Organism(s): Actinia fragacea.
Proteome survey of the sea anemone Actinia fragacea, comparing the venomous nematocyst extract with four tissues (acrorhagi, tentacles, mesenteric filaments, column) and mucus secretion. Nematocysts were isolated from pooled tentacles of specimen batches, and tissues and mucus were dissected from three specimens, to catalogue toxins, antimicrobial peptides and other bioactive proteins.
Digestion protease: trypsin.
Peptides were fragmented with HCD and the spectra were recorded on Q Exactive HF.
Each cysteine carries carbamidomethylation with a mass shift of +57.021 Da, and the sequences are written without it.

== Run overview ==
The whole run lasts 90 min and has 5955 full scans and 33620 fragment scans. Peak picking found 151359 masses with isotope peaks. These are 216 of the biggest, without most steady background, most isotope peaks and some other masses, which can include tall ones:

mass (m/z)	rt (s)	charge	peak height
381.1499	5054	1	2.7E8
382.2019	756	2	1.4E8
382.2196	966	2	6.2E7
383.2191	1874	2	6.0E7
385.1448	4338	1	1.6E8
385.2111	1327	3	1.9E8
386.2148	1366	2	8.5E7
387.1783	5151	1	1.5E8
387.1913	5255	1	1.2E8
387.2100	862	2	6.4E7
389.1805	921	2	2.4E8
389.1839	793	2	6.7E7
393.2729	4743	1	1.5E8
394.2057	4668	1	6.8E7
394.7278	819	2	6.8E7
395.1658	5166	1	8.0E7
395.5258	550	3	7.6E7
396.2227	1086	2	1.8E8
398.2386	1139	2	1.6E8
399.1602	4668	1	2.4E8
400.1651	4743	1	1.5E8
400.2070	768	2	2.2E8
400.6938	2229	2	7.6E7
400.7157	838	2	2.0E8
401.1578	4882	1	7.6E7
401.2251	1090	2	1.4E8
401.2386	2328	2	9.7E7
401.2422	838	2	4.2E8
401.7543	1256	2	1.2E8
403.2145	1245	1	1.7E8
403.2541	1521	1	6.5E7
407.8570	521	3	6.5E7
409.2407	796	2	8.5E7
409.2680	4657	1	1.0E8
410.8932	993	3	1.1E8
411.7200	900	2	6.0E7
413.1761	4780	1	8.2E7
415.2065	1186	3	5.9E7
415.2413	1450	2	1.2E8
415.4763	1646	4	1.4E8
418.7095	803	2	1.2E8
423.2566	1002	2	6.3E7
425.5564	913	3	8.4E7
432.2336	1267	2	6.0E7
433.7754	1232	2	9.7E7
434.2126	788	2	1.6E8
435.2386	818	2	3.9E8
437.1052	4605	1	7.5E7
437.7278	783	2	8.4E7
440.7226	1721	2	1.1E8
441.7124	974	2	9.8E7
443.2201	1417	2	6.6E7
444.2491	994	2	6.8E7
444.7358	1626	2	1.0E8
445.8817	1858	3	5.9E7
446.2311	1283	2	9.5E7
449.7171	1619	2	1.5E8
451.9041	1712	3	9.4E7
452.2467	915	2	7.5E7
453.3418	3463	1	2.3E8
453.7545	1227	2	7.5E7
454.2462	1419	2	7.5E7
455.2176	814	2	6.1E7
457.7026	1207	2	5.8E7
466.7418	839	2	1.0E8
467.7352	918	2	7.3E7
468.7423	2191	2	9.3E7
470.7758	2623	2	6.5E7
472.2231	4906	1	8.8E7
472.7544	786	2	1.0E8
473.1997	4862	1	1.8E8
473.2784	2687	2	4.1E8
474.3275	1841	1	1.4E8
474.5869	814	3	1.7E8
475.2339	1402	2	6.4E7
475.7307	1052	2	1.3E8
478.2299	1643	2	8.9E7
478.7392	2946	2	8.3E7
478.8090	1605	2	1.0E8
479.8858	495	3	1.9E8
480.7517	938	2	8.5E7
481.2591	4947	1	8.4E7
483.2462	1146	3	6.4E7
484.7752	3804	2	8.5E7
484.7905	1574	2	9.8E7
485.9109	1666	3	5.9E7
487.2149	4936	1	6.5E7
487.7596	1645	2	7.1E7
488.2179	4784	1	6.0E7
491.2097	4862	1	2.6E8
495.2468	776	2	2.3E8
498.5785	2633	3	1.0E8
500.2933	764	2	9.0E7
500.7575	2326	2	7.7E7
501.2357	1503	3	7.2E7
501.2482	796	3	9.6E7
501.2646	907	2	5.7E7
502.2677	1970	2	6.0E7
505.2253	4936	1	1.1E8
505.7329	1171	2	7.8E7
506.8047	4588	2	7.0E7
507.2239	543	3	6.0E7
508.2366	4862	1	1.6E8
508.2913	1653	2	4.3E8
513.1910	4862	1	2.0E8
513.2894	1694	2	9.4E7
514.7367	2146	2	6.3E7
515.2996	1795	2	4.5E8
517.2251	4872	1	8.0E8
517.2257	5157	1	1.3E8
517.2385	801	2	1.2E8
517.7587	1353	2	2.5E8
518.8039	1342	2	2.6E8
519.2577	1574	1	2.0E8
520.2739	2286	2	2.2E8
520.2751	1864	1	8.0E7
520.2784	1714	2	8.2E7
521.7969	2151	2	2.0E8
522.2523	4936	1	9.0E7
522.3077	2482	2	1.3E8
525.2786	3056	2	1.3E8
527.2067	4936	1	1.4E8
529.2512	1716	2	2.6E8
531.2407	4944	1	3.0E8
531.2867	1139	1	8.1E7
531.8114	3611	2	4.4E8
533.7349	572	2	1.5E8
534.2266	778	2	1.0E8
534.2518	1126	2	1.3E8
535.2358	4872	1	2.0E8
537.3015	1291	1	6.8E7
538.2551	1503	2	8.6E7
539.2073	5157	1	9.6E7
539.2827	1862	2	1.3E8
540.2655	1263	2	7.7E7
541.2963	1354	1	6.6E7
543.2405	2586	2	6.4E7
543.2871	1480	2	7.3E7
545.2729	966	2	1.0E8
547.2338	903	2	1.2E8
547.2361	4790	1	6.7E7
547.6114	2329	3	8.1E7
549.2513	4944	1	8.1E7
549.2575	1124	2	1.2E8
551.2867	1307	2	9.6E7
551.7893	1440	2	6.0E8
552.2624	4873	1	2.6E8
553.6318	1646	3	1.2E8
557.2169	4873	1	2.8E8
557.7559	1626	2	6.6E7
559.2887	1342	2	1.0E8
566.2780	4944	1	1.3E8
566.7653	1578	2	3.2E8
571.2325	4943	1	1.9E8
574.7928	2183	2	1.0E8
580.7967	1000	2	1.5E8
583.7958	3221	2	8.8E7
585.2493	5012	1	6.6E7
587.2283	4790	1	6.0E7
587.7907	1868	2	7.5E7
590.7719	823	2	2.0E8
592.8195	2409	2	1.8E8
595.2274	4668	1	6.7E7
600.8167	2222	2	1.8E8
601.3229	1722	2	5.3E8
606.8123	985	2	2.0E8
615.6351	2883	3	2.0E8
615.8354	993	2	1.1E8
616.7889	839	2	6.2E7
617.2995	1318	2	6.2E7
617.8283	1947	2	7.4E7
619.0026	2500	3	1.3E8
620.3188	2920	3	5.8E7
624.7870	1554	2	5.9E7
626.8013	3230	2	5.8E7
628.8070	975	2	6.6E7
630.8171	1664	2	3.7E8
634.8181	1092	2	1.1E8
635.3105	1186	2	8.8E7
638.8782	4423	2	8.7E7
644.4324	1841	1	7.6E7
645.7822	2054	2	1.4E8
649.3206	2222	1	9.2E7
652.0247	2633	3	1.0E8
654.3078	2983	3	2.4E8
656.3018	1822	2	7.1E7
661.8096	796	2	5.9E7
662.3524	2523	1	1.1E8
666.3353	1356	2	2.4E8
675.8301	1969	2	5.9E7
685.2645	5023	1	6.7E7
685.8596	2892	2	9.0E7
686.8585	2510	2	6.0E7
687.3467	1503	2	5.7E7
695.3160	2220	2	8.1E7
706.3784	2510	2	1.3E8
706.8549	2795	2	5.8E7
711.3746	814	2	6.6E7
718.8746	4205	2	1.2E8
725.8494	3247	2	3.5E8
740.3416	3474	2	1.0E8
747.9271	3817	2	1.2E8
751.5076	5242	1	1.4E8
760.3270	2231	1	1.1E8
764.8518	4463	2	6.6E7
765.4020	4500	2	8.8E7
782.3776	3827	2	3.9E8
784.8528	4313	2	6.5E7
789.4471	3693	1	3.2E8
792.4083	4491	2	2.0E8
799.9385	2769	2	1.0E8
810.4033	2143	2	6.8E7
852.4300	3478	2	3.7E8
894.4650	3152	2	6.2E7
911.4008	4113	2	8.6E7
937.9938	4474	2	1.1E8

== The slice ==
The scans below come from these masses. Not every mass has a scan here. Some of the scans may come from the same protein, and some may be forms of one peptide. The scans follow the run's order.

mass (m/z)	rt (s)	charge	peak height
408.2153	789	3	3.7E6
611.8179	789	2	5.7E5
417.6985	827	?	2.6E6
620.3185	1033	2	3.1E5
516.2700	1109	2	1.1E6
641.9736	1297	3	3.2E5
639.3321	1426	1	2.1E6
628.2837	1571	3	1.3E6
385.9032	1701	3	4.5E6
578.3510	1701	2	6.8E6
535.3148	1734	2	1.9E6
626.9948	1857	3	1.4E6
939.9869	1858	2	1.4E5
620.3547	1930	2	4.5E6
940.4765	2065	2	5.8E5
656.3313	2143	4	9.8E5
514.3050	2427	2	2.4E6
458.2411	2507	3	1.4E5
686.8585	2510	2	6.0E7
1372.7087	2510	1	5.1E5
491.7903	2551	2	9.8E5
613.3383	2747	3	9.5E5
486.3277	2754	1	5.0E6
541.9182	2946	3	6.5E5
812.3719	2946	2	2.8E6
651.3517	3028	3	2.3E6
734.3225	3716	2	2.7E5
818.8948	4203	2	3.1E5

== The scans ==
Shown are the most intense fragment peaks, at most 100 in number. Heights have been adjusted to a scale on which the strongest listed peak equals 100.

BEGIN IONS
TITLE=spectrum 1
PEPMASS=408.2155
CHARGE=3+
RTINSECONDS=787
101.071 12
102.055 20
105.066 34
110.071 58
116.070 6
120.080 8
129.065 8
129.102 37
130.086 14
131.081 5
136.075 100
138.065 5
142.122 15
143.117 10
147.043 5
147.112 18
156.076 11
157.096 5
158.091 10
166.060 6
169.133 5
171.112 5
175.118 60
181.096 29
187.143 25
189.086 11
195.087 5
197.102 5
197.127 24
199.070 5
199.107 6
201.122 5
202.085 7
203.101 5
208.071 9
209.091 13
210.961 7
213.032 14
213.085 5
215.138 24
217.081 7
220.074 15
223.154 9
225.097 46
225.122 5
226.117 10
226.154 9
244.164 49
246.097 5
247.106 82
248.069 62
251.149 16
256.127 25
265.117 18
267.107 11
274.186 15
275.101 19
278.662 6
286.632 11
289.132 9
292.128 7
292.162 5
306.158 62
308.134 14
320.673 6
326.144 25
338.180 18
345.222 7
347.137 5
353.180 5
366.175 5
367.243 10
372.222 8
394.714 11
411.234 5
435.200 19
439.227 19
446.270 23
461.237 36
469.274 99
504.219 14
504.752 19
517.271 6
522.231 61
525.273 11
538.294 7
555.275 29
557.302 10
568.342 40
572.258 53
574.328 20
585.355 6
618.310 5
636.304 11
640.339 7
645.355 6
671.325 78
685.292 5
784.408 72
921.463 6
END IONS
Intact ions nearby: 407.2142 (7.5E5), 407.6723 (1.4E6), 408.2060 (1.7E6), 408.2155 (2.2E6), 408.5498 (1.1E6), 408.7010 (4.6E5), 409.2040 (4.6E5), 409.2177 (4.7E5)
Ranked matches:
* ITSHLVHEMR 99%
Matched peaks:
| m/z | ion |
|---|---|
| 175.118 | y1+ |
| 306.158 | y2+ |
| 435.200 | y3+ |
| 572.258 | y4+ |
| 286.632 | y4++ |
| 671.325 | y5+ |
| 784.408 | y6+ |
| 921.463 | y7+ |
| 461.237 | y7++ |
| 504.752 | y8++ |
| 555.275 | y9++ |
| 215.138 | b2+ |
| 439.227 | b4+ |
| 158.091 | y1-NH3+ |
| 289.132 | y2-NH3+ |
| 197.127 | b2-H2O+ |
| 187.143 | a2+ |
| 411.234 | a4+ |
| 308.134 | internal-TSH-H2O |
| 326.144 | internal-TSH |
| 338.180 | internal-SHL |
| 366.175 | internal-VHE |
| 102.055 | imm(E) |
| 110.071 | imm(H) |

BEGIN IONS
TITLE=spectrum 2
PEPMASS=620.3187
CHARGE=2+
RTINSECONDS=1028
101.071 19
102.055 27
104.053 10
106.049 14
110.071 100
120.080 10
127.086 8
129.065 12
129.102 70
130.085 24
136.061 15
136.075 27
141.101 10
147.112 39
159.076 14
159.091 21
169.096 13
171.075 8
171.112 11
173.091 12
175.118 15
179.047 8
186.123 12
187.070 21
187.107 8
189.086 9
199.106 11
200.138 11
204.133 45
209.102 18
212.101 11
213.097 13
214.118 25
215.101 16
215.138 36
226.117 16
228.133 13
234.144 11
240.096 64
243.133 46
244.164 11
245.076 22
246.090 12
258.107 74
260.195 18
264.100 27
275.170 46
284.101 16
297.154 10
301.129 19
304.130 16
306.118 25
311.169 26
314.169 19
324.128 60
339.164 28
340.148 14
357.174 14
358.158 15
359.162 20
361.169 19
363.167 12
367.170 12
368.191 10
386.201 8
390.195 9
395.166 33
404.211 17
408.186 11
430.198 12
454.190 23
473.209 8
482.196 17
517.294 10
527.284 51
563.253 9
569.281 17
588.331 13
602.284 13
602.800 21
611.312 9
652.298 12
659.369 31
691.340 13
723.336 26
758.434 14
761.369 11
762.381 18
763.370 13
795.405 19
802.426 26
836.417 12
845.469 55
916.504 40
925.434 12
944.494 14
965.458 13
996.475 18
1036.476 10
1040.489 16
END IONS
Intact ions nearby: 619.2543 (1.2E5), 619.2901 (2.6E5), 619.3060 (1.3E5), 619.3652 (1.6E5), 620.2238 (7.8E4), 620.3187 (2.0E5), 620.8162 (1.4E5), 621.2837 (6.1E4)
Ranked matches:
* GEHASVAALEAGK 99%
Matched peaks:
| m/z | ion |
|---|---|
| 147.112 | y1+ |
| 204.133 | y2+ |
| 275.170 | y3+ |
| 404.211 | y4+ |
| 517.294 | y5+ |
| 588.331 | y6+ |
| 659.369 | y7+ |
| 758.434 | y8+ |
| 845.469 | y9+ |
| 916.504 | y10+ |
| 527.284 | y11++ |
| 187.070 | b2+ |
| 324.128 | b3+ |
| 395.166 | b4+ |
| 482.196 | b5+ |
| 652.298 | b7+ |
| 723.336 | b8+ |
| 836.417 | b9+ |
| 965.458 | b10+ |
| 129.102 | y1-H2O+ |
| 130.085 | y1-NH3+ |
| 186.123 | y2-H2O+ |
| 187.107 | y2-NH3+ |
| 386.201 | y4-H2O+ |
| 306.118 | b3-H2O+ |
| 563.253 | b6-H2O+ |
| 159.076 | a2+ |
| 367.170 | a4+ |
| 611.312 | prec-H2O++ |
| 240.096 | internal-EAG-H2O |
| 258.107 | internal-EAG |
| 314.169 | internal-ALE |
| 102.055 | imm(E) |
| 110.071 | imm(H) |

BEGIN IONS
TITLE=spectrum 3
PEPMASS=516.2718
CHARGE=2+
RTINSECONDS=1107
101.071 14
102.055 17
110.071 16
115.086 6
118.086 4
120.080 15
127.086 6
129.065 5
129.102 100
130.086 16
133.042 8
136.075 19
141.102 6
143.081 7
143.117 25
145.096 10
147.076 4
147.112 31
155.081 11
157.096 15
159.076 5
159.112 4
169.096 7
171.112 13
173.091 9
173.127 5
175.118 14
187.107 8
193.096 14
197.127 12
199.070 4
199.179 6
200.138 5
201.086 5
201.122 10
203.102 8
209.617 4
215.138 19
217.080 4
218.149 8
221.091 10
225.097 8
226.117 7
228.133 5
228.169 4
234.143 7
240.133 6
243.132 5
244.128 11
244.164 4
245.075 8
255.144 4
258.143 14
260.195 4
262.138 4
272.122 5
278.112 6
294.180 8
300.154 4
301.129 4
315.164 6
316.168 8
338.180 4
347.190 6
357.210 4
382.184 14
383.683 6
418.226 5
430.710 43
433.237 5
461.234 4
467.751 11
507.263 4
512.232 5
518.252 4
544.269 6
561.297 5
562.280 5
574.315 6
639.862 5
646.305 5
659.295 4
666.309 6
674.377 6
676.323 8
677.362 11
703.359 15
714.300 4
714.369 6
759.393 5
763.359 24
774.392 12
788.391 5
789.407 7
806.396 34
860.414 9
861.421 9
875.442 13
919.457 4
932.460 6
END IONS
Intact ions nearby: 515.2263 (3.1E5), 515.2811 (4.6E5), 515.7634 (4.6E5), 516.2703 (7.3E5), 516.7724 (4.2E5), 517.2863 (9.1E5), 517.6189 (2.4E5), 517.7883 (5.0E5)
Ranked matches:
* GVTAENLAEK 95%
* GVTAENLEAK 5%
Matched peaks (first sequence):
| m/z | ion |
|---|---|
| 147.112 | y1+ |
| 347.190 | y3+ |
| 574.315 | y5+ |
| 703.359 | y6+ |
| 774.392 | y7+ |
| 875.442 | y8+ |
| 157.096 | b2+ |
| 258.143 | b3+ |
| 130.086 | y1-NH3+ |
| 240.133 | b3-H2O+ |
| 129.102 | a2+ |
| 507.263 | prec-H2O++ |
| 102.055 | imm(E) |

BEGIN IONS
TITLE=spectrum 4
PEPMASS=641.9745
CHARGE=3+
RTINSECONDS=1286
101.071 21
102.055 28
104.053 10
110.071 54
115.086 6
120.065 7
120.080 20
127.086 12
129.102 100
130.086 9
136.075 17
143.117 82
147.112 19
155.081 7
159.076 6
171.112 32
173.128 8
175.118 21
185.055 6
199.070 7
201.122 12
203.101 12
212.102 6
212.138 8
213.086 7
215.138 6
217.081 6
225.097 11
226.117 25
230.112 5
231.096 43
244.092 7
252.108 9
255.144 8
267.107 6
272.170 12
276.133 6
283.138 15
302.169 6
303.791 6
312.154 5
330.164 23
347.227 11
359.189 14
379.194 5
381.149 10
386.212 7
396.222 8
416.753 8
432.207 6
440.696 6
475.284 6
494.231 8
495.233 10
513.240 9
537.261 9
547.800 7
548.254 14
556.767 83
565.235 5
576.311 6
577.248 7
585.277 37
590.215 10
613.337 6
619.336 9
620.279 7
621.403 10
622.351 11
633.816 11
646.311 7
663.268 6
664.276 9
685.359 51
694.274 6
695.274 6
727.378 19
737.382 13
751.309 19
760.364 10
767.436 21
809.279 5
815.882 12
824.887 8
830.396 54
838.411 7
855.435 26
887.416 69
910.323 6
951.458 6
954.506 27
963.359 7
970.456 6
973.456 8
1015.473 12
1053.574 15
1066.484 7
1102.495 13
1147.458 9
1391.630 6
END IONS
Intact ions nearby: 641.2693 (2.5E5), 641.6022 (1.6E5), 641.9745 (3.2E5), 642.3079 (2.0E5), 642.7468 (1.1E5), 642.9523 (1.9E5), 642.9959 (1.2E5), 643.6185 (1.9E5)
Ranked matches:
* KGPEEFAVDEHPRPQST 65%
* something else 35%
Matched peaks:
| m/z | ion |
|---|---|
| 120.065 | y1+ |
| 432.207 | y4+ |
| 685.359 | y6+ |
| 951.458 | y8+ |
| 1066.484 | y9+ |
| 973.456 | b9+ |
| 1102.495 | b10+ |
| 620.279 | b11++ |
| 102.055 | y1-H2O+ |
| 101.071 | imm(Q) |
| 110.071 | imm(H) |
| 120.080 | imm(F) |

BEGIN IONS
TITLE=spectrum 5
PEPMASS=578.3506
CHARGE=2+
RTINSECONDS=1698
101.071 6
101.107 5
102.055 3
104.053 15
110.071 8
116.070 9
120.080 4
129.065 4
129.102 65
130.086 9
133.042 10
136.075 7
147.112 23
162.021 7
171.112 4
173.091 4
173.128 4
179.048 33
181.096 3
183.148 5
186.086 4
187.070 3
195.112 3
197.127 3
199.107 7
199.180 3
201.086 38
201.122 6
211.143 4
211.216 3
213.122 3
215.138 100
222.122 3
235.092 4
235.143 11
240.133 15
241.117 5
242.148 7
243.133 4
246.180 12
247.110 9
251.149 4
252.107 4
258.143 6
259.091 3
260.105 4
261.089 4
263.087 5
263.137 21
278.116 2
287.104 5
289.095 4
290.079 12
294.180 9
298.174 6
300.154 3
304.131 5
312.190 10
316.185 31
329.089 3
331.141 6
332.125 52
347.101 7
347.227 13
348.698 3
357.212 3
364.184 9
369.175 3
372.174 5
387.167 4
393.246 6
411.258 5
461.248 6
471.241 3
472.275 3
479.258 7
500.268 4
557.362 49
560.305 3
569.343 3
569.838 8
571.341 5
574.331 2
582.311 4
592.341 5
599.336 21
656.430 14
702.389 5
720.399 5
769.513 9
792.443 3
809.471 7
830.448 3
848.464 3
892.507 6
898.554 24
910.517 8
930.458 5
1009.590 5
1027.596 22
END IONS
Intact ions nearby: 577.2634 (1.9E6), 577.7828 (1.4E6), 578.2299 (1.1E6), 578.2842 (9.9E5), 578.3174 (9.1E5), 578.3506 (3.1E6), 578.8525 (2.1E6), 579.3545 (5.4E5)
Ranked matches:
* KEEIVPITVK 99%
Matched peaks:
| m/z | ion |
|---|---|
| 147.112 | y1+ |
| 246.180 | y2+ |
| 347.227 | y3+ |
| 557.362 | y5+ |
| 656.430 | y6+ |
| 769.513 | y7+ |
| 898.554 | y8+ |
| 1027.596 | y9+ |
| 258.143 | b2+ |
| 500.268 | b4+ |
| 599.336 | b5+ |
| 348.698 | b6++ |
| 809.471 | b7+ |
| 910.517 | b8+ |
| 1009.590 | b9+ |
| 129.102 | y1-H2O+ |
| 130.086 | y1-NH3+ |
| 240.133 | b2-H2O+ |
| 241.117 | b2-NH3+ |
| 369.175 | b3-H2O+ |
| 582.311 | b5-NH3+ |
| 792.443 | b7-NH3+ |
| 892.507 | b8-H2O+ |
| 101.107 | a1+ |
| 472.275 | a4+ |
| 571.341 | a5+ |
| 569.343 | prec-H2O++ |
| 569.838 | prec-NH3++ |
| 294.180 | internal-PIT-H2O |
| 312.190 | internal-PIT |
| 372.174 | internal-EEI |
| 411.258 | internal-VPIT |
| 471.241 | internal-EEIV |
| 102.055 | imm(E) |

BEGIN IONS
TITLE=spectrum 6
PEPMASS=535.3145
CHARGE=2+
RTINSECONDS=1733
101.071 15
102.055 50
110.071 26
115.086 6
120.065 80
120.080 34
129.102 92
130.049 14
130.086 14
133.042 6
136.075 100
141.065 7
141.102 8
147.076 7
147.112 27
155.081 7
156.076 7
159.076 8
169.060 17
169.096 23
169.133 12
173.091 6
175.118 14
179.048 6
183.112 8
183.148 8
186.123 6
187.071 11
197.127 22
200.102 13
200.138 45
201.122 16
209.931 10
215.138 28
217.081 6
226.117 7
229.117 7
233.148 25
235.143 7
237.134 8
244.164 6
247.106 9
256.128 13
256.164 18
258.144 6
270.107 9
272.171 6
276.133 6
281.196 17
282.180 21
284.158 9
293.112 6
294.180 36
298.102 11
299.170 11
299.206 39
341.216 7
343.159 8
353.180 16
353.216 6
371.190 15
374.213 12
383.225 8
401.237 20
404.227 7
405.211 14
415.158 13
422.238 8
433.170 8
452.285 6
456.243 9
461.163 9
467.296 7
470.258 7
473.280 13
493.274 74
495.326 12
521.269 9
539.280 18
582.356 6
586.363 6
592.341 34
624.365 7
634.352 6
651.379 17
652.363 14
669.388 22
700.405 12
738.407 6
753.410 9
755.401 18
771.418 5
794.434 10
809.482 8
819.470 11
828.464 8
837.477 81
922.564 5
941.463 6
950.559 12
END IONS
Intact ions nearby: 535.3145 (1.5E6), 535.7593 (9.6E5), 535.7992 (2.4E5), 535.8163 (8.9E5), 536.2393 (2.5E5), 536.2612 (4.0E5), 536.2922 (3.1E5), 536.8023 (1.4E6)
Ranked matches:
* AKVPVSSPALT 99%
Matched peaks:
| m/z | ion |
|---|---|
| 120.065 | y1+ |
| 233.148 | y2+ |
| 401.237 | y4+ |
| 771.418 | y8+ |
| 200.138 | b2+ |
| 299.206 | b3+ |
| 495.326 | b5+ |
| 582.356 | b6+ |
| 669.388 | b7+ |
| 837.477 | b9+ |
| 950.559 | b10+ |
| 102.055 | y1-H2O+ |
| 215.138 | y2-H2O+ |
| 383.225 | y4-H2O+ |
| 470.258 | y5-H2O+ |
| 753.410 | y8-H2O+ |
| 183.112 | b2-NH3+ |
| 281.196 | b3-H2O+ |
| 282.180 | b3-NH3+ |
| 651.379 | b7-H2O+ |
| 652.363 | b7-NH3+ |
| 819.470 | b9-H2O+ |
| 809.482 | a9+ |
| 922.564 | a10+ |
| 256.128 | internal-SPA |
| 284.158 | internal-PVS |
| 343.159 | internal-SSPA |
| 371.190 | internal-PVSS |
| 539.280 | internal-PVSSPA |

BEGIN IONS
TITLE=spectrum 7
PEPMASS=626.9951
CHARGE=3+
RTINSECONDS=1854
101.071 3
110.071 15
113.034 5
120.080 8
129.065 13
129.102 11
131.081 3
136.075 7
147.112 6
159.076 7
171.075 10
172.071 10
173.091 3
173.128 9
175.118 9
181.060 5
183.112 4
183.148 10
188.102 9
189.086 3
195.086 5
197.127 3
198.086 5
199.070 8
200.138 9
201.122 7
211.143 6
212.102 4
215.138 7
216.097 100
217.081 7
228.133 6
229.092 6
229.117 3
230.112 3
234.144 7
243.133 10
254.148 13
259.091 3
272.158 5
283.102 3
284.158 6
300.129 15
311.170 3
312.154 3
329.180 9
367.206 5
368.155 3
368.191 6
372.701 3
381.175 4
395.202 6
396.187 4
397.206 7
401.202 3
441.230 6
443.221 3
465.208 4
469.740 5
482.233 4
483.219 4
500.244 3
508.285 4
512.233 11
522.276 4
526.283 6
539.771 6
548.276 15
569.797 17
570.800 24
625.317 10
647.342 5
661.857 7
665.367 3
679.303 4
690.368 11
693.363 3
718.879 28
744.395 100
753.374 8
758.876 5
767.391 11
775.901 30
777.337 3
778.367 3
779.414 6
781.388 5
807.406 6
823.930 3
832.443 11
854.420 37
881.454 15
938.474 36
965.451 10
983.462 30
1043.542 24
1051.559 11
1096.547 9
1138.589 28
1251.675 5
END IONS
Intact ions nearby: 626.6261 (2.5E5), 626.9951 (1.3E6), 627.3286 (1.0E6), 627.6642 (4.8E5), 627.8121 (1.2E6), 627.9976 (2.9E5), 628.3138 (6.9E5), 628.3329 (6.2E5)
Ranked matches:
* TNINGGAISLGHPVGTSGAR 99%
Matched peaks:
| m/z | ion |
|---|---|
| 175.118 | y1+ |
| 548.276 | y6+ |
| 647.342 | y7+ |
| 744.395 | y8+ |
| 372.701 | y8++ |
| 881.454 | y9+ |
| 441.230 | y9++ |
| 938.474 | y10+ |
| 469.740 | y10++ |
| 1051.559 | y11+ |
| 526.283 | y11++ |
| 1138.589 | y12+ |
| 569.797 | y12++ |
| 1251.675 | y13+ |
| 661.857 | y14++ |
| 690.368 | y15++ |
| 718.879 | y16++ |
| 775.901 | y17++ |
| 832.443 | y18++ |
| 216.097 | b2+ |
| 329.180 | b3+ |
| 443.221 | b4+ |
| 500.244 | b5+ |
| 767.391 | y17-NH3++ |
| 823.930 | y18-NH3++ |
| 198.086 | b2-H2O+ |
| 199.070 | b2-NH3+ |
| 311.170 | b3-H2O+ |
| 312.154 | b3-NH3+ |
| 482.233 | b5-H2O+ |
| 483.219 | b5-NH3+ |
| 188.102 | a2+ |
| 101.071 | internal-GA-CO |
| 129.065 | internal-GA |
| 131.081 | internal-GT-CO |
| 159.076 | internal-GT |
| 171.075 | internal-TS-H2O |
| 172.071 | internal-NG |
| 173.128 | internal-IS-CO |
| 183.112 | internal-IS-H2O |
| 189.086 | internal-TS |
| 195.086 | internal-GH |
| 197.127 | internal-PV |
| 200.138 | internal-NI-CO |
| 201.122 | internal-IS |
| 228.133 | internal-NI |
| 229.092 | internal-NGG |
| 254.148 | internal-PVG |
| 272.158 | internal-AIS |
| 300.129 | internal-NGGA |
| 395.202 | internal-SLGH |
| 110.071 | imm(H) |

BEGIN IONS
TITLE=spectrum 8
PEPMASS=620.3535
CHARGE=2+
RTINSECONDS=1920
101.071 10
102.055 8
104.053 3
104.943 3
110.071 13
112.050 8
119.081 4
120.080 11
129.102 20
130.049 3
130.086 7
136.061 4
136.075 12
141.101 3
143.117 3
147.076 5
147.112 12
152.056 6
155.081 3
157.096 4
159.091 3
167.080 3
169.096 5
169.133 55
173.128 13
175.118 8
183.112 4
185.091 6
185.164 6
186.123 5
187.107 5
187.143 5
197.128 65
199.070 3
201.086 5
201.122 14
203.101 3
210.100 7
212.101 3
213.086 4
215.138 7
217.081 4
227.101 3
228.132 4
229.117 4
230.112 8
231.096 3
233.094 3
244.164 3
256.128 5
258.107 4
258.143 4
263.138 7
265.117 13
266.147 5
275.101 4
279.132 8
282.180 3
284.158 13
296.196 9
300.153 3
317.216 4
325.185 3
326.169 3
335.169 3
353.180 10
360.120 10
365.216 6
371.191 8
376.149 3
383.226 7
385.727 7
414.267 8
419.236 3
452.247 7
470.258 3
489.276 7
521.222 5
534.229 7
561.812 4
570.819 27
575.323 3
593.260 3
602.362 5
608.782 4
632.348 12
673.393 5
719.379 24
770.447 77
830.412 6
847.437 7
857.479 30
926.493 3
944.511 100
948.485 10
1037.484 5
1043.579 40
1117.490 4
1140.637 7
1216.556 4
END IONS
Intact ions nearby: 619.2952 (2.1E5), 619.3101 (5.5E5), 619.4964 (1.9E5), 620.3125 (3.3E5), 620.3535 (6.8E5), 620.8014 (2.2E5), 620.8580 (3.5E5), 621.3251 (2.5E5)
Ranked matches:
* VPVSSPALTVNR 99%
Matched peaks:
| m/z | ion |
|---|---|
| 175.118 | y1+ |
| 489.276 | y4+ |
| 602.362 | y5+ |
| 673.393 | y6+ |
| 770.447 | y7+ |
| 385.727 | y7++ |
| 857.479 | y8+ |
| 944.511 | y9+ |
| 1043.579 | y10+ |
| 1140.637 | y11+ |
| 570.819 | y11++ |
| 197.128 | b2+ |
| 296.196 | b3+ |
| 383.226 | b4+ |
| 470.258 | b5+ |
| 926.493 | y9-H2O+ |
| 561.812 | y11-H2O++ |
| 365.216 | b4-H2O+ |
| 452.247 | b5-H2O+ |
| 169.133 | a2+ |
| 141.101 | internal-PA-CO |
| 157.096 | internal-SP-CO |
| 167.080 | internal-SP-H2O |
| 169.096 | internal-PA |
| 173.128 | internal-TV-CO |
| 183.112 | internal-TV-H2O |
| 185.091 | internal-SP |
| 187.107 | internal-VS |
| 187.143 | internal-LT-CO |
| 201.122 | internal-TV |
| 215.138 | internal-LT |
| 256.128 | internal-SPA |
| 266.147 | internal-PVS-H2O |
| 282.180 | internal-PAL |
| 284.158 | internal-PVS |
| 371.191 | internal-PVSS |

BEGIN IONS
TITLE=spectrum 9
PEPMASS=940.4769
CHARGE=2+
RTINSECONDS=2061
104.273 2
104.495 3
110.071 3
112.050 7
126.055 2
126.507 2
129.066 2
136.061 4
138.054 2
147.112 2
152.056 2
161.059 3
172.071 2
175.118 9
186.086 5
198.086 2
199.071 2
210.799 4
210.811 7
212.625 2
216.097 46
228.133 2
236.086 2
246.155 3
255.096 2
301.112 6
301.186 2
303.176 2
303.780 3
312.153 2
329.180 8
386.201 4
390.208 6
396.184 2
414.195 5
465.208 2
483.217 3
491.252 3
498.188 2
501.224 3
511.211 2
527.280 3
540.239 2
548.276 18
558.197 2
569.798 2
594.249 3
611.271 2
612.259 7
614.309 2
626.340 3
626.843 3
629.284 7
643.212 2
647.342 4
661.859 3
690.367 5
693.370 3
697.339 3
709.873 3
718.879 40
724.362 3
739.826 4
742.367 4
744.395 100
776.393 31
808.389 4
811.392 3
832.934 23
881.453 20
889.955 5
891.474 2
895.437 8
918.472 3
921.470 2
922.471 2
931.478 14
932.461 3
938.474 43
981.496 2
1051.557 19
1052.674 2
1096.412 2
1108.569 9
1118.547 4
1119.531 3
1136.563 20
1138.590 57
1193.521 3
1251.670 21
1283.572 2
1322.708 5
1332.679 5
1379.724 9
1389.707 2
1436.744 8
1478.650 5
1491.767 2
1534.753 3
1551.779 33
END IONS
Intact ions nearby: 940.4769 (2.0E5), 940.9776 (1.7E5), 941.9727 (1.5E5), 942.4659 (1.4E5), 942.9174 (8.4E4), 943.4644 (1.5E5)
Compared with scan 7, the neutral mass is about 0.98 Da heavier. Shared peaks include scan 7's y10+, y11+, y12+, y12++, y13+, y14++, y15++ and y16++. Moved by the same mass, divided by the ion's charge: that scan's b5+ to 501.224, y17++ to 776.393, y18++ to 832.934.
Ranked matches:
* TNIN(deam)GGAISLGHPVGTSGAR 99%
Matched peaks:
| m/z | ion |
|---|---|
| 175.118 | y1+ |
| 246.155 | y2+ |
| 303.176 | y3+ |
| 390.208 | y4+ |
| 491.252 | y5+ |
| 548.276 | y6+ |
| 647.342 | y7+ |
| 744.395 | y8+ |
| 881.453 | y9+ |
| 938.474 | y10+ |
| 1051.557 | y11+ |
| 1138.590 | y12+ |
| 569.798 | y12++ |
| 1251.670 | y13+ |
| 626.340 | y13++ |
| 1322.708 | y14+ |
| 661.859 | y14++ |
| 1379.724 | y15+ |
| 690.367 | y15++ |
| 1436.744 | y16+ |
| 718.879 | y16++ |
| 1551.779 | y17+ |
| 776.393 | y17++ |
| 832.934 | y18++ |
| 889.955 | y19++ |
| 216.097 | b2+ |
| 329.180 | b3+ |
| 501.224 | b5+ |
| 629.284 | b7+ |
| 742.367 | b8+ |
| 1136.563 | b12+ |
| 1332.679 | b14+ |
| 1389.707 | b15+ |
| 709.873 | y16-H2O++ |
| 1534.753 | y17-NH3+ |
| 198.086 | b2-H2O+ |
| 199.071 | b2-NH3+ |
| 312.153 | b3-NH3+ |
| 483.217 | b5-H2O+ |
| 540.239 | b6-H2O+ |
| 611.271 | b7-H2O+ |
| 612.259 | b7-NH3+ |
| 724.362 | b8-H2O+ |
| 811.392 | b9-H2O+ |
| 981.496 | b11-H2O+ |
| 1118.547 | b12-H2O+ |
| 1119.531 | b12-NH3+ |
| 301.186 | a3+ |
| 1108.569 | a12+ |
| 931.478 | prec-H2O++ |
| 129.066 | internal-GA |
| 186.086 | internal-GGA |
| 228.133 | internal-NI |
| 301.112 | internal-N(deam)GGA |
| 110.071 | imm(H) |
| 626.843 | y13++ M+1 |

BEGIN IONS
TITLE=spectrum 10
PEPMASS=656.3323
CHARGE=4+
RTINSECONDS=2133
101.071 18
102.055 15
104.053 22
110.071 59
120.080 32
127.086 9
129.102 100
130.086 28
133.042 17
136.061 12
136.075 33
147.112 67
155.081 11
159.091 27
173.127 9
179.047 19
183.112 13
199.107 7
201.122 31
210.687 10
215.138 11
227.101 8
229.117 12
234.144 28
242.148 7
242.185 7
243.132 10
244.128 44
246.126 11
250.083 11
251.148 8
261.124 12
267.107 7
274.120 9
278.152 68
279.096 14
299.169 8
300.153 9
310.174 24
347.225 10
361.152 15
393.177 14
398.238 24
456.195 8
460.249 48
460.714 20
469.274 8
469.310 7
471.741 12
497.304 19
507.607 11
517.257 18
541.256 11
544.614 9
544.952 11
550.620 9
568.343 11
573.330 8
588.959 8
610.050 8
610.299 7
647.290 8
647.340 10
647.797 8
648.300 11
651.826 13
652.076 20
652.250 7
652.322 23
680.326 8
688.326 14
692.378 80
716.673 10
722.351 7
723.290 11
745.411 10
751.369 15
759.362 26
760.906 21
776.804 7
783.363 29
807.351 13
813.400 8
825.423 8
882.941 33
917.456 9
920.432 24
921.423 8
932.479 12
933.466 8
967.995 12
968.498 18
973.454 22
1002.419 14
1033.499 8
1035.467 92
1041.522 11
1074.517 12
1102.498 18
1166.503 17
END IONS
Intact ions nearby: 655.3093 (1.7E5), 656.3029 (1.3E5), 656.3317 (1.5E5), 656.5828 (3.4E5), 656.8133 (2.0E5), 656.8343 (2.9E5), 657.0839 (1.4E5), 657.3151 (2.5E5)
Ranked matches:
* KGPEEFAVDEHPRPQSTLEQLSK 99%
Matched peaks:
| m/z | ion |
|---|---|
| 147.112 | y1+ |
| 234.144 | y2+ |
| 347.225 | y3+ |
| 692.378 | y12++ |
| 760.906 | y13++ |
| 507.607 | y13+++ |
| 825.423 | y14++ |
| 550.620 | y14+++ |
| 882.941 | y15++ |
| 588.959 | y15+++ |
| 932.479 | y16++ |
| 967.995 | y17++ |
| 1041.522 | y18++ |
| 610.050 | y21++++ |
| 541.256 | b5+ |
| 688.326 | b6+ |
| 759.362 | b7+ |
| 973.454 | b9+ |
| 1102.498 | b10+ |
| 1074.517 | b19++ |
| 716.673 | b19+++ |
| 129.102 | y1-H2O+ |
| 130.086 | y1-NH3+ |
| 651.826 | prec-H2O++++ |
| 652.076 | prec-NH3++++ |
| 101.071 | imm(Q) |
| 102.055 | imm(E) |
| 110.071 | imm(H) |
| 120.080 | imm(F) |
| 610.299 | y21++++ M+1 |
| 652.322 | prec-NH3++++ M+1 |
| 968.498 | y17++ M+1 |

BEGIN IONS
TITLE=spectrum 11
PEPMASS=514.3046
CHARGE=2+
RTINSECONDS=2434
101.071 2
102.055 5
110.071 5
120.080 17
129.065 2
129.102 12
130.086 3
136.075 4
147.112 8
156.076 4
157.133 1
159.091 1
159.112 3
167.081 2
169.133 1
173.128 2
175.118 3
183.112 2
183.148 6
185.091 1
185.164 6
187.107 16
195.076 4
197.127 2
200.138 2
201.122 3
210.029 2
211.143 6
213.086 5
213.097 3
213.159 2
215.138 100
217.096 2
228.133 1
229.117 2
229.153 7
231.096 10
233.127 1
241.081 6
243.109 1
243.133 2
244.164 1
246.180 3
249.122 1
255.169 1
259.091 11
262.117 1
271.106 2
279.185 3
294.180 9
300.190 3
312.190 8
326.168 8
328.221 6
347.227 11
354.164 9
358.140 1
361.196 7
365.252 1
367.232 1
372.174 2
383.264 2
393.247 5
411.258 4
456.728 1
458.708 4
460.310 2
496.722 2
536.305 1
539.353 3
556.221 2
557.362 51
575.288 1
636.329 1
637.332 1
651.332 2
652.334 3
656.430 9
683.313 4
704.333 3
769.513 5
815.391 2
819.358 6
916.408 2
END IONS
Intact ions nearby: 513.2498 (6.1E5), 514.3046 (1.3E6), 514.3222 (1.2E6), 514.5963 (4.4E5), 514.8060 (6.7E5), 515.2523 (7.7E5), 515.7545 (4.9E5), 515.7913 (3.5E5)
Against scan 5, the neutral mass is about 128.09 Da lighter. The peaks in common include scan 5's y1+, y2+, y3+, y5+, y6+ and y7+. Moved by the same mass: that scan's b4+ to 372.174 (b3+ here).
Ranked matches:
* EEIVPITVK 99%
Matched peaks:
| m/z | ion |
|---|---|
| 147.112 | y1+ |
| 246.180 | y2+ |
| 347.227 | y3+ |
| 460.310 | y4+ |
| 557.362 | y5+ |
| 279.185 | y5++ |
| 656.430 | y6+ |
| 769.513 | y7+ |
| 259.091 | b2+ |
| 372.174 | b3+ |
| 129.102 | y1-H2O+ |
| 130.086 | y1-NH3+ |
| 229.153 | y2-NH3+ |
| 539.353 | y5-H2O+ |
| 241.081 | b2-H2O+ |
| 354.164 | b3-H2O+ |
| 102.055 | a1+ |
| 231.096 | a2+ |
| 294.180 | internal-PIT-H2O |
| 312.190 | internal-PIT |
| 411.258 | internal-VPIT |

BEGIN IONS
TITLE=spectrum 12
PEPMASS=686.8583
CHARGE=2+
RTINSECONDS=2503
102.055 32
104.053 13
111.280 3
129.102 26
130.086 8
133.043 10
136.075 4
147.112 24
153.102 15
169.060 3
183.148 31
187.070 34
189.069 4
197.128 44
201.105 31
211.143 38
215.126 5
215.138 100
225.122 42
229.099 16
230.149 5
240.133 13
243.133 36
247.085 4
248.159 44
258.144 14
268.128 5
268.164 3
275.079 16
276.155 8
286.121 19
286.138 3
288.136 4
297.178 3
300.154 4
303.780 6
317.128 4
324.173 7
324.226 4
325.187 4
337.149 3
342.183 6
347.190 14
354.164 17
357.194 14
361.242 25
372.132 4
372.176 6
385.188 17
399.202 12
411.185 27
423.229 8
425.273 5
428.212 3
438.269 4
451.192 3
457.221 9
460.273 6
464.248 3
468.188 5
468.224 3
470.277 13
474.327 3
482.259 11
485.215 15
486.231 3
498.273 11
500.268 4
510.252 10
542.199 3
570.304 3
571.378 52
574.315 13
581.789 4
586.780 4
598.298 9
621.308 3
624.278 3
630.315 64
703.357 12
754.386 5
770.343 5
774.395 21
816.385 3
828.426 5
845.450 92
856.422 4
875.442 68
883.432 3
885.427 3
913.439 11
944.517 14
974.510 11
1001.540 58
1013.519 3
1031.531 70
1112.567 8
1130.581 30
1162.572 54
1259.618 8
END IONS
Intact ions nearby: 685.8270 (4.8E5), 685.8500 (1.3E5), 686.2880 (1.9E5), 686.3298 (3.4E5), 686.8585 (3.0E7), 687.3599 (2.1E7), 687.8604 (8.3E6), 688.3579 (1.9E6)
Against scan 3, this peptide measures about 341.17 Da heavier. Shared peaks include that scan's y1+, y3+, y5+, y6+, y7+ and y8+. Shifted by that mass: scan 3's b2+ to 498.273 (b5+ here).
Ranked matches:
* LPMGVTAENLAEK 99%
Matched peaks:
| m/z | ion |
|---|---|
| 147.112 | y1+ |
| 276.155 | y2+ |
| 347.190 | y3+ |
| 460.273 | y4+ |
| 574.315 | y5+ |
| 703.357 | y6+ |
| 774.395 | y7+ |
| 875.442 | y8+ |
| 974.510 | y9+ |
| 1031.531 | y10+ |
| 1162.572 | y11+ |
| 581.789 | y11++ |
| 1259.618 | y12+ |
| 630.315 | y12++ |
| 211.143 | b2+ |
| 342.183 | b3+ |
| 399.202 | b4+ |
| 498.273 | b5+ |
| 913.439 | b9+ |
| 129.102 | y1-H2O+ |
| 130.086 | y1-NH3+ |
| 258.144 | y2-H2O+ |
| 1013.519 | y10-H2O+ |
| 621.308 | y12-H2O++ |
| 324.173 | b3-H2O+ |
| 183.148 | a2+ |
| 470.277 | a5+ |
| 286.121 | internal-PMG |
| 288.136 | internal-MGV |
| 385.188 | internal-PMGV |
| 428.212 | internal-AENL |
| 486.231 | internal-PMGVT |
| 102.055 | imm(E) |
| 104.053 | imm(M) |

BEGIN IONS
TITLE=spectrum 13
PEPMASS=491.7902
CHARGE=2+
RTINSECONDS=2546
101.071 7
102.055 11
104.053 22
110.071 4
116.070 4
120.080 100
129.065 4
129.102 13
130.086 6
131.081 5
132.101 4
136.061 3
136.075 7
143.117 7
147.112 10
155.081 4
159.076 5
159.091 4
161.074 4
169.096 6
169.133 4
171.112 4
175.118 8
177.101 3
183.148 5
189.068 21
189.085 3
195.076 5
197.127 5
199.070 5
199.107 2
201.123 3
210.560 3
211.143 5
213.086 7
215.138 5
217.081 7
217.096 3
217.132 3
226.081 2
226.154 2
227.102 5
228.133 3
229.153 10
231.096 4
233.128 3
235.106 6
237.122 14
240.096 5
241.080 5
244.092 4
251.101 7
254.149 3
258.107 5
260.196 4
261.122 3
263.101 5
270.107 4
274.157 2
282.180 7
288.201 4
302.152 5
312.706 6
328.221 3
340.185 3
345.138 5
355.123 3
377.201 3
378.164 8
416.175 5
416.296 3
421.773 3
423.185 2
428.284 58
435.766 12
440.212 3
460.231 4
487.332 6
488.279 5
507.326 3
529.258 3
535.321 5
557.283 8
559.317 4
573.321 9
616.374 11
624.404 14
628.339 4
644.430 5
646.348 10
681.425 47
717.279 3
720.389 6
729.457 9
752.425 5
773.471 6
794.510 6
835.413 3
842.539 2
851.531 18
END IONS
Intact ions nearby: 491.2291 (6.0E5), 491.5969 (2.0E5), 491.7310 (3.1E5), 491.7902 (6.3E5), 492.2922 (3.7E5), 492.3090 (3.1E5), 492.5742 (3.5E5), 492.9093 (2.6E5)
Ranked matches:
* MGIGPVPAIK 99%
Matched peaks:
| m/z | ion |
|---|---|
| 147.112 | y1+ |
| 260.196 | y2+ |
| 428.284 | y4+ |
| 624.404 | y6+ |
| 312.706 | y6++ |
| 681.425 | y7+ |
| 794.510 | y8+ |
| 851.531 | y9+ |
| 189.068 | b2+ |
| 302.152 | b3+ |
| 129.102 | y1-H2O+ |
| 130.086 | y1-NH3+ |
| 161.074 | a2+ |
| 274.157 | a3+ |
| 228.133 | internal-GIG |
| 254.149 | internal-GPV |
| 282.180 | internal-PAI |
| 104.053 | imm(M) |

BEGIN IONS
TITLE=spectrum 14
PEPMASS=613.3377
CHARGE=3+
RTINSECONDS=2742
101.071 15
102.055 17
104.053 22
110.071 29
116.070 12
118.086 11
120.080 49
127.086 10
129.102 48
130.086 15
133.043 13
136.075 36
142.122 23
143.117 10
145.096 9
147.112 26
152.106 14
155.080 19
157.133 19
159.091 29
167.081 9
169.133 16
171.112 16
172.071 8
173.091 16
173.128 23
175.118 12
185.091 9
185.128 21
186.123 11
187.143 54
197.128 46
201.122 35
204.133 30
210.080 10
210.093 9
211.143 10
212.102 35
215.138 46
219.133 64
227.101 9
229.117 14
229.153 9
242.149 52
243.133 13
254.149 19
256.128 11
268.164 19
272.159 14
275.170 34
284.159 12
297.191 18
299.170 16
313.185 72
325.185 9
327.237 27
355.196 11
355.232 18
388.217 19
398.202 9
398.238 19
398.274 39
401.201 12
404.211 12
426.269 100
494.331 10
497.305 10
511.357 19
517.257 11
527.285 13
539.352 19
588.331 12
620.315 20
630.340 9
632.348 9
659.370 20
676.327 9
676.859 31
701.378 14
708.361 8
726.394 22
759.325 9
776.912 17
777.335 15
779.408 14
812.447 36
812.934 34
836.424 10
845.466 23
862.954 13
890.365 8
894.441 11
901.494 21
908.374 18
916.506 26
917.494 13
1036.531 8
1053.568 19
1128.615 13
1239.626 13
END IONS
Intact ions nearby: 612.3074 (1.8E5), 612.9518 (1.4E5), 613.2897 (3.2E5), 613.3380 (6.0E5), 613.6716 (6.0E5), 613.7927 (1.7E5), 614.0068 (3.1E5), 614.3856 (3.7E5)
Against scan 2, this peptide measures about 598.37 Da heavier. Recurring here: that scan's y2+, y3+, y4+, y6+, y7+, y9+, y10+ and y11++.
Ranked matches:
* LTATVLGEHASVAALEAGK 99%
Matched peaks:
| m/z | ion |
|---|---|
| 147.112 | y1+ |
| 204.133 | y2+ |
| 275.170 | y3+ |
| 404.211 | y4+ |
| 588.331 | y6+ |
| 659.370 | y7+ |
| 845.466 | y9+ |
| 916.506 | y10+ |
| 1053.568 | y11+ |
| 527.285 | y11++ |
| 1239.626 | y13+ |
| 620.315 | y13++ |
| 676.859 | y14++ |
| 726.394 | y15++ |
| 776.912 | y16++ |
| 862.954 | y18++ |
| 215.138 | b2+ |
| 129.102 | y1-H2O+ |
| 130.086 | y1-NH3+ |
| 186.123 | y2-H2O+ |
| 1036.531 | y11-NH3+ |
| 197.128 | b2-H2O+ |
| 268.164 | b3-H2O+ |
| 187.143 | a2+ |
| 242.149 | internal-VAA |
| 254.149 | internal-ATV-H2O |
| 272.159 | internal-ATV |
| 355.232 | internal-VAAL |
| 102.055 | imm(E) |
| 110.071 | imm(H) |

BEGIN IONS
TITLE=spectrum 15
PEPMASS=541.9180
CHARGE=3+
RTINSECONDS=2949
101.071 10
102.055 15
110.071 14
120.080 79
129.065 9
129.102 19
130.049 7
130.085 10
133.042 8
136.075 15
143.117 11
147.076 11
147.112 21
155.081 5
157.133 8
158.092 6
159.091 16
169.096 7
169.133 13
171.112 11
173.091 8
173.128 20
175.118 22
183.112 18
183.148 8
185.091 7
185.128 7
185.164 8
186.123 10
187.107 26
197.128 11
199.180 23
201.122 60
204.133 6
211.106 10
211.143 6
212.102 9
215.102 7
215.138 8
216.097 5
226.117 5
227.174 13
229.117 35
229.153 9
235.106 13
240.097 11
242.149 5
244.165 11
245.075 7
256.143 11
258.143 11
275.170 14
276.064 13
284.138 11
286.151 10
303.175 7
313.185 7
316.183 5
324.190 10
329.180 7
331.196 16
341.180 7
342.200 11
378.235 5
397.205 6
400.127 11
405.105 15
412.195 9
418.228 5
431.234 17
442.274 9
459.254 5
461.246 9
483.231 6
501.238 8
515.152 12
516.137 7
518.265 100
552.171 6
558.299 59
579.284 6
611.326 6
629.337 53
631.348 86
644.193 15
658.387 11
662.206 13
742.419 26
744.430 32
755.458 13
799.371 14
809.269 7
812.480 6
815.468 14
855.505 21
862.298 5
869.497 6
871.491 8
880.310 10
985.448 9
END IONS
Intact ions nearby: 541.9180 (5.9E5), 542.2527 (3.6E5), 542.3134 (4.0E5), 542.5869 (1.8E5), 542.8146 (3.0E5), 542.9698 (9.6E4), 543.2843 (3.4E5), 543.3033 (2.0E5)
Ranked matches:
* EQCDEFALLSQQR 99%
Matched peaks:
| m/z | ion |
|---|---|
| 175.118 | y1+ |
| 303.175 | y2+ |
| 431.234 | y3+ |
| 518.265 | y4+ |
| 631.348 | y5+ |
| 744.430 | y6+ |
| 815.468 | y7+ |
| 662.206 | b5+ |
| 809.269 | b6+ |
| 880.310 | b7+ |
| 158.092 | y1-NH3+ |
| 286.151 | y2-NH3+ |
| 501.238 | y4-NH3+ |
| 240.097 | b2-H2O+ |
| 400.127 | b3-H2O+ |
| 515.152 | b4-H2O+ |
| 516.137 | b4-NH3+ |
| 644.193 | b5-H2O+ |
| 862.298 | b7-H2O+ |
| 102.055 | a1+ |
| 329.180 | internal-LSQ |
| 405.105 | internal-CDE |
| 552.171 | internal-CDEF |
| 101.071 | imm(Q) |
| 120.080 | imm(F) |
| 133.042 | imm(C(cam)) |

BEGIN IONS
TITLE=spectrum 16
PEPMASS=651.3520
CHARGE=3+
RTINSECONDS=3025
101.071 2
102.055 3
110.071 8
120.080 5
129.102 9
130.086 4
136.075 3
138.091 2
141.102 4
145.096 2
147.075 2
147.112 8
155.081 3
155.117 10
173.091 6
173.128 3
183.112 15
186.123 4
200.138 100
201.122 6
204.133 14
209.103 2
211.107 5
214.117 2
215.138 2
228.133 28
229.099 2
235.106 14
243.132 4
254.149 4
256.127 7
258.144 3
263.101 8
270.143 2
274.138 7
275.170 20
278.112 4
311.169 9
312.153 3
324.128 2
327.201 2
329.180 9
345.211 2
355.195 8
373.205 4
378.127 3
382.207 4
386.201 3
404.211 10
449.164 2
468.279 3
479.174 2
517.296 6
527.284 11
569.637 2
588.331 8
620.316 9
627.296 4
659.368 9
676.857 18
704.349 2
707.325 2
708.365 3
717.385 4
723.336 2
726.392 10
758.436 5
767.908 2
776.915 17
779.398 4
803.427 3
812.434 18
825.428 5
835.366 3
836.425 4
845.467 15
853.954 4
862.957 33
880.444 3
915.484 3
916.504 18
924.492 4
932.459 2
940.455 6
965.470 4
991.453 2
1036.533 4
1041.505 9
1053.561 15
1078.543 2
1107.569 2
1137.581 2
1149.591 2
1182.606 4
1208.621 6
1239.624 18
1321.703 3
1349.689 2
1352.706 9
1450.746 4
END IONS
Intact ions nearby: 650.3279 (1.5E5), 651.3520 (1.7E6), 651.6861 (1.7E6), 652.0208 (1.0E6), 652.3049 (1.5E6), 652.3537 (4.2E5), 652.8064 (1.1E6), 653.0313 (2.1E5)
Relative to scan 14, the neutral mass is about 114.04 Da heavier. Recurring here: that scan's y11+, y11++, y13+, y13++, y14++, y15++, y16++ and y18++. Shifted by that mass: that scan's b2+ to 329.180 (b3+ here).
Ranked matches:
* NLTATVLGEHASVAALEAGK 99%
Matched peaks:
| m/z | ion |
|---|---|
| 147.112 | y1+ |
| 204.133 | y2+ |
| 275.170 | y3+ |
| 138.091 | y3++ |
| 404.211 | y4+ |
| 517.296 | y5+ |
| 588.331 | y6+ |
| 659.368 | y7+ |
| 758.436 | y8+ |
| 845.467 | y9+ |
| 916.504 | y10+ |
| 1053.561 | y11+ |
| 527.284 | y11++ |
| 1182.606 | y12+ |
| 1239.624 | y13+ |
| 620.316 | y13++ |
| 1352.706 | y14+ |
| 676.857 | y14++ |
| 726.392 | y15++ |
| 776.915 | y16++ |
| 812.434 | y17++ |
| 862.957 | y18++ |
| 228.133 | b2+ |
| 329.180 | b3+ |
| 1036.533 | b10+ |
| 1107.569 | b11+ |
| 129.102 | y1-H2O+ |
| 130.086 | y1-NH3+ |
| 186.123 | y2-H2O+ |
| 258.144 | y3-NH3+ |
| 386.201 | y4-H2O+ |
| 717.385 | y15-H2O++ |
| 767.908 | y16-H2O++ |
| 803.427 | y17-H2O++ |
| 853.954 | y18-H2O++ |
| 211.107 | b2-NH3+ |
| 311.169 | b3-H2O+ |
| 312.153 | b3-NH3+ |
| 382.207 | b4-H2O+ |
| 200.138 | a2+ |
| 145.096 | internal-TA-CO |
| 155.081 | internal-TA-H2O |
| 173.091 | internal-TA |
| 173.128 | internal-TV-CO |
| 183.112 | internal-TV-H2O |
| 201.122 | internal-TV |
| 209.103 | internal-HA |
| 215.138 | internal-LT |
| 243.132 | internal-LE |
| 256.127 | internal-TAT-H2O |
| 274.138 | internal-TAT |
| 324.128 | internal-GEH |
| 373.205 | internal-TATV |
| 102.055 | imm(E) |
| 110.071 | imm(H) |

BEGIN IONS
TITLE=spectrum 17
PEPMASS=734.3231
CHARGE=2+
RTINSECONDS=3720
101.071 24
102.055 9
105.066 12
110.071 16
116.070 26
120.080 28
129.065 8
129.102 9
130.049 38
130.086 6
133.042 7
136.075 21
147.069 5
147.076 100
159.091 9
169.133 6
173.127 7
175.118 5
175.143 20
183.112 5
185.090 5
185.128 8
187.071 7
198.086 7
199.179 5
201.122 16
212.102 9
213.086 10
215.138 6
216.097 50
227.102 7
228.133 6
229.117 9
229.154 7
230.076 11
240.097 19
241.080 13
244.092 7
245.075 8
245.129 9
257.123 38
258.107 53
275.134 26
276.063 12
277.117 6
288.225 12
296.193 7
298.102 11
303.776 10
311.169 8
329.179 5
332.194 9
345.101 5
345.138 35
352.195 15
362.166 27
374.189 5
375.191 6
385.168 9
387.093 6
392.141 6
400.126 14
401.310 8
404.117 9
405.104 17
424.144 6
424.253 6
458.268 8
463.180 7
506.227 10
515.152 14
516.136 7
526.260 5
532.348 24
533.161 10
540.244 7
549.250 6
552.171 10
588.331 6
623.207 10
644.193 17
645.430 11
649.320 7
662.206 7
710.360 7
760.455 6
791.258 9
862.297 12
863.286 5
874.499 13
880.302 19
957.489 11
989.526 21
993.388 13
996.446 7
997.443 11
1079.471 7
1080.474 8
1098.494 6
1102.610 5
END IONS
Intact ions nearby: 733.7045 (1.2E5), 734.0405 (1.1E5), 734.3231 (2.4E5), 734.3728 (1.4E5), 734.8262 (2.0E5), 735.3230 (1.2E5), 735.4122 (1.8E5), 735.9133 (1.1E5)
Relative to scan 15, the neutral mass is about 156.10 Da lighter. Shared peaks include scan 15's b5+ and b7+. Moved by the same mass: scan 15's y2+ to 147.076 (y1+ here), y3+ to 275.134 (y2+ here), y4+ to 362.166 (y3+ here), y6+ to 588.331 (y5+ here).
Ranked matches:
* EQCDEFALLSQQ 99%
Matched peaks:
| m/z | ion |
|---|---|
| 147.076 | y1+ |
| 275.134 | y2+ |
| 362.166 | y3+ |
| 588.331 | y5+ |
| 258.107 | b2+ |
| 533.161 | b4+ |
| 662.206 | b5+ |
| 880.302 | b7+ |
| 993.388 | b8+ |
| 129.065 | y1-H2O+ |
| 130.049 | y1-NH3+ |
| 257.123 | y2-H2O+ |
| 345.138 | y3-NH3+ |
| 240.097 | b2-H2O+ |
| 241.080 | b2-NH3+ |
| 400.126 | b3-H2O+ |
| 515.152 | b4-H2O+ |
| 516.136 | b4-NH3+ |
| 644.193 | b5-H2O+ |
| 791.258 | b6-H2O+ |
| 862.297 | b7-H2O+ |
| 863.286 | b7-NH3+ |
| 102.055 | a1+ |
| 311.169 | internal-LSQ-H2O |
| 329.179 | internal-LSQ |
| 332.194 | internal-FAL |
| 387.093 | internal-CDE-H2O |
| 392.141 | internal-DEF |
| 405.104 | internal-CDE |
| 463.180 | internal-DEFA |
| 552.171 | internal-CDEF |
| 101.071 | imm(Q) |
| 120.080 | imm(F) |
| 133.042 | imm(C(cam)) |

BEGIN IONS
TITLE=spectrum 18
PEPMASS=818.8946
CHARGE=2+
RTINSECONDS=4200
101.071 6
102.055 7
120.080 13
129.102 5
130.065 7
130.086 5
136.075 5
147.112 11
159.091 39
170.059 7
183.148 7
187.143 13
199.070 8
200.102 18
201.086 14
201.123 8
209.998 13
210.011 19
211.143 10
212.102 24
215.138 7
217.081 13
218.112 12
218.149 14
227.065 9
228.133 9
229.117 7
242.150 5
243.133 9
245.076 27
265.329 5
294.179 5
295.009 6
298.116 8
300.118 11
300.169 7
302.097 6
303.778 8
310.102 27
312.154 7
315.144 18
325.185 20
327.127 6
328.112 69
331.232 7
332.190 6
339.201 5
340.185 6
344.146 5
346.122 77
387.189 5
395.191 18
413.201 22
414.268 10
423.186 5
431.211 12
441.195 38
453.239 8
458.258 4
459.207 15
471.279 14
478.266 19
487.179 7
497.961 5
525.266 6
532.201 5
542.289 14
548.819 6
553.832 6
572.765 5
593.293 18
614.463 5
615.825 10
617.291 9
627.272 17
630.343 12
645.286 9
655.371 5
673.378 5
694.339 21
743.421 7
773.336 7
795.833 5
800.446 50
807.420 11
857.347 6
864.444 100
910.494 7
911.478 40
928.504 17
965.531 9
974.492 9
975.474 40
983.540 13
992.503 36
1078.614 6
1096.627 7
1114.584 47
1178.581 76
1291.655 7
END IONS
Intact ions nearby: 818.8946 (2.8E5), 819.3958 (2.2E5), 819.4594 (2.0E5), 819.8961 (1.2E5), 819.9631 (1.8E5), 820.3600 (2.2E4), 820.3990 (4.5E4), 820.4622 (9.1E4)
Ranked matches:
* EDTLWQGLTDM(ox)LAK 99%
Matched peaks:
| m/z | ion |
|---|---|
| 147.112 | y1+ |
| 218.149 | y2+ |
| 331.232 | y3+ |
| 478.266 | y4+ |
| 593.293 | y5+ |
| 694.339 | y6+ |
| 807.420 | y7+ |
| 864.444 | y8+ |
| 992.503 | y9+ |
| 1178.581 | y10+ |
| 1291.655 | y11+ |
| 245.076 | b2+ |
| 346.122 | b3+ |
| 459.207 | b4+ |
| 645.286 | b5+ |
| 773.336 | b6+ |
| 129.102 | y1-H2O+ |
| 130.086 | y1-NH3+ |
| 201.123 | y2-NH3+ |
| 414.268 | y4-CH4SO+ |
| 630.343 | y6-CH4SO+ |
| 743.421 | y7-CH4SO+ |
| 800.446 | y8-CH4SO+ |
| 928.504 | y9-CH4SO+ |
| 974.492 | y9-H2O+ |
| 975.474 | y9-NH3+ |
| 1114.584 | y10-CH4SO+ |
| 227.065 | b2-H2O+ |
| 328.112 | b3-H2O+ |
| 441.195 | b4-H2O+ |
| 627.272 | b5-H2O+ |
| 102.055 | a1+ |
| 217.081 | a2+ |
| 431.211 | a4+ |
| 617.291 | a5+ |
| 187.143 | internal-TL-CO |
| 215.138 | internal-TL |
| 300.169 | internal-LW |
| 315.144 | internal-WQ |
| 101.071 | imm(Q) |
| 159.091 | imm(W) |

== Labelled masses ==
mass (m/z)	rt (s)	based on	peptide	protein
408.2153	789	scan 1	ITSHLVHEMR	3-ketoacyl-CoA thiolase, mitochondrial-like (A0A6P8J7X2)
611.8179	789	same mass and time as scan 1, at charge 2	ITSHLVHEMR	3-ketoacyl-CoA thiolase, mitochondrial-like (A0A6P8J7X2)
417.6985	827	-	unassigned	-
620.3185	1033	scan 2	GEHASVAALEAGK	3-ketoacyl-CoA thiolase, mitochondrial-like (A0A6P8J7X2)
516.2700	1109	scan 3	GVTAENLAEK	3-ketoacyl-CoA thiolase, mitochondrial-like (A0A6P8J7X2)
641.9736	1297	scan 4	KGPEEFAVDEHPRPQST (uncertain)	3-ketoacyl-CoA thiolase, mitochondrial-like (A0A6P8J7X2), if the peptide is right
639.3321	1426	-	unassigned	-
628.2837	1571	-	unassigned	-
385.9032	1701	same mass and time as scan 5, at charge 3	KEEIVPITVK	3-ketoacyl-CoA thiolase, mitochondrial-like (A0A6P8J7X2)
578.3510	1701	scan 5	KEEIVPITVK	3-ketoacyl-CoA thiolase, mitochondrial-like (A0A6P8J7X2)
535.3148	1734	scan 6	AKVPVSSPALT	3-ketoacyl-CoA thiolase, mitochondrial-like (A0A6P8J7X2)
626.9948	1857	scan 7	TNINGGAISLGHPVGTSGAR	3-ketoacyl-CoA thiolase, mitochondrial-like (A0A6P8J7X2)
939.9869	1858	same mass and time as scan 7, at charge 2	TNINGGAISLGHPVGTSGAR	3-ketoacyl-CoA thiolase, mitochondrial-like (A0A6P8J7X2)
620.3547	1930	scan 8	VPVSSPALTVNR	3-ketoacyl-CoA thiolase, mitochondrial-like (A0A6P8J7X2)
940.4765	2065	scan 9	TNIN(deam)GGAISLGHPVGTSGAR	3-ketoacyl-CoA thiolase, mitochondrial-like (A0A6P8J7X2)
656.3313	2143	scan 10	KGPEEFAVDEHPRPQSTLEQLSK	3-ketoacyl-CoA thiolase, mitochondrial-like (A0A6P8J7X2)
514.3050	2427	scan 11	EEIVPITVK	3-ketoacyl-CoA thiolase, mitochondrial-like (A0A6P8J7X2)
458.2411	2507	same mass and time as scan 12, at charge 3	LPMGVTAENLAEK	3-ketoacyl-CoA thiolase, mitochondrial-like (A0A6P8J7X2)
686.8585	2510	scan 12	LPMGVTAENLAEK	3-ketoacyl-CoA thiolase, mitochondrial-like (A0A6P8J7X2)
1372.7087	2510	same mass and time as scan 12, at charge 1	LPMGVTAENLAEK	3-ketoacyl-CoA thiolase, mitochondrial-like (A0A6P8J7X2)
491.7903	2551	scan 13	MGIGPVPAIK	3-ketoacyl-CoA thiolase, mitochondrial-like (A0A6P8J7X2)
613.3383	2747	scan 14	LTATVLGEHASVAALEAGK	3-ketoacyl-CoA thiolase, mitochondrial-like (A0A6P8J7X2)
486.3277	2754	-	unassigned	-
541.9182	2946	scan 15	EQCDEFALLSQQR	3-ketoacyl-CoA thiolase, mitochondrial-like (A0A6P8J7X2)
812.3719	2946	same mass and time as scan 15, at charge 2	EQCDEFALLSQQR	3-ketoacyl-CoA thiolase, mitochondrial-like (A0A6P8J7X2)
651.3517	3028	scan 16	NLTATVLGEHASVAALEAGK	3-ketoacyl-CoA thiolase, mitochondrial-like (A0A6P8J7X2)
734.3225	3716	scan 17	EQCDEFALLSQQ	3-ketoacyl-CoA thiolase, mitochondrial-like (A0A6P8J7X2)
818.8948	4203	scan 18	EDTLWQGLTDM(ox)LAK	3-ketoacyl-CoA thiolase, mitochondrial-like (A0A6P8J7X2)

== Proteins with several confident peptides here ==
- Scans 1, 2, 3, 5, 6, 7, 8, 9, 10, 11, 12, 13, 14, 15, 16, 17 and 18: 16 peptides of 3-ketoacyl-CoA thiolase, mitochondrial-like (LOC116307168, A0A6P8J7X2, Actinia tenebrosa). These scans cover residues 26-45, 77-90, 145-171, 177-189, 200-209, 212-234, 292-301 and 341-370 of its 397 residues. Scan 4 may belong here too.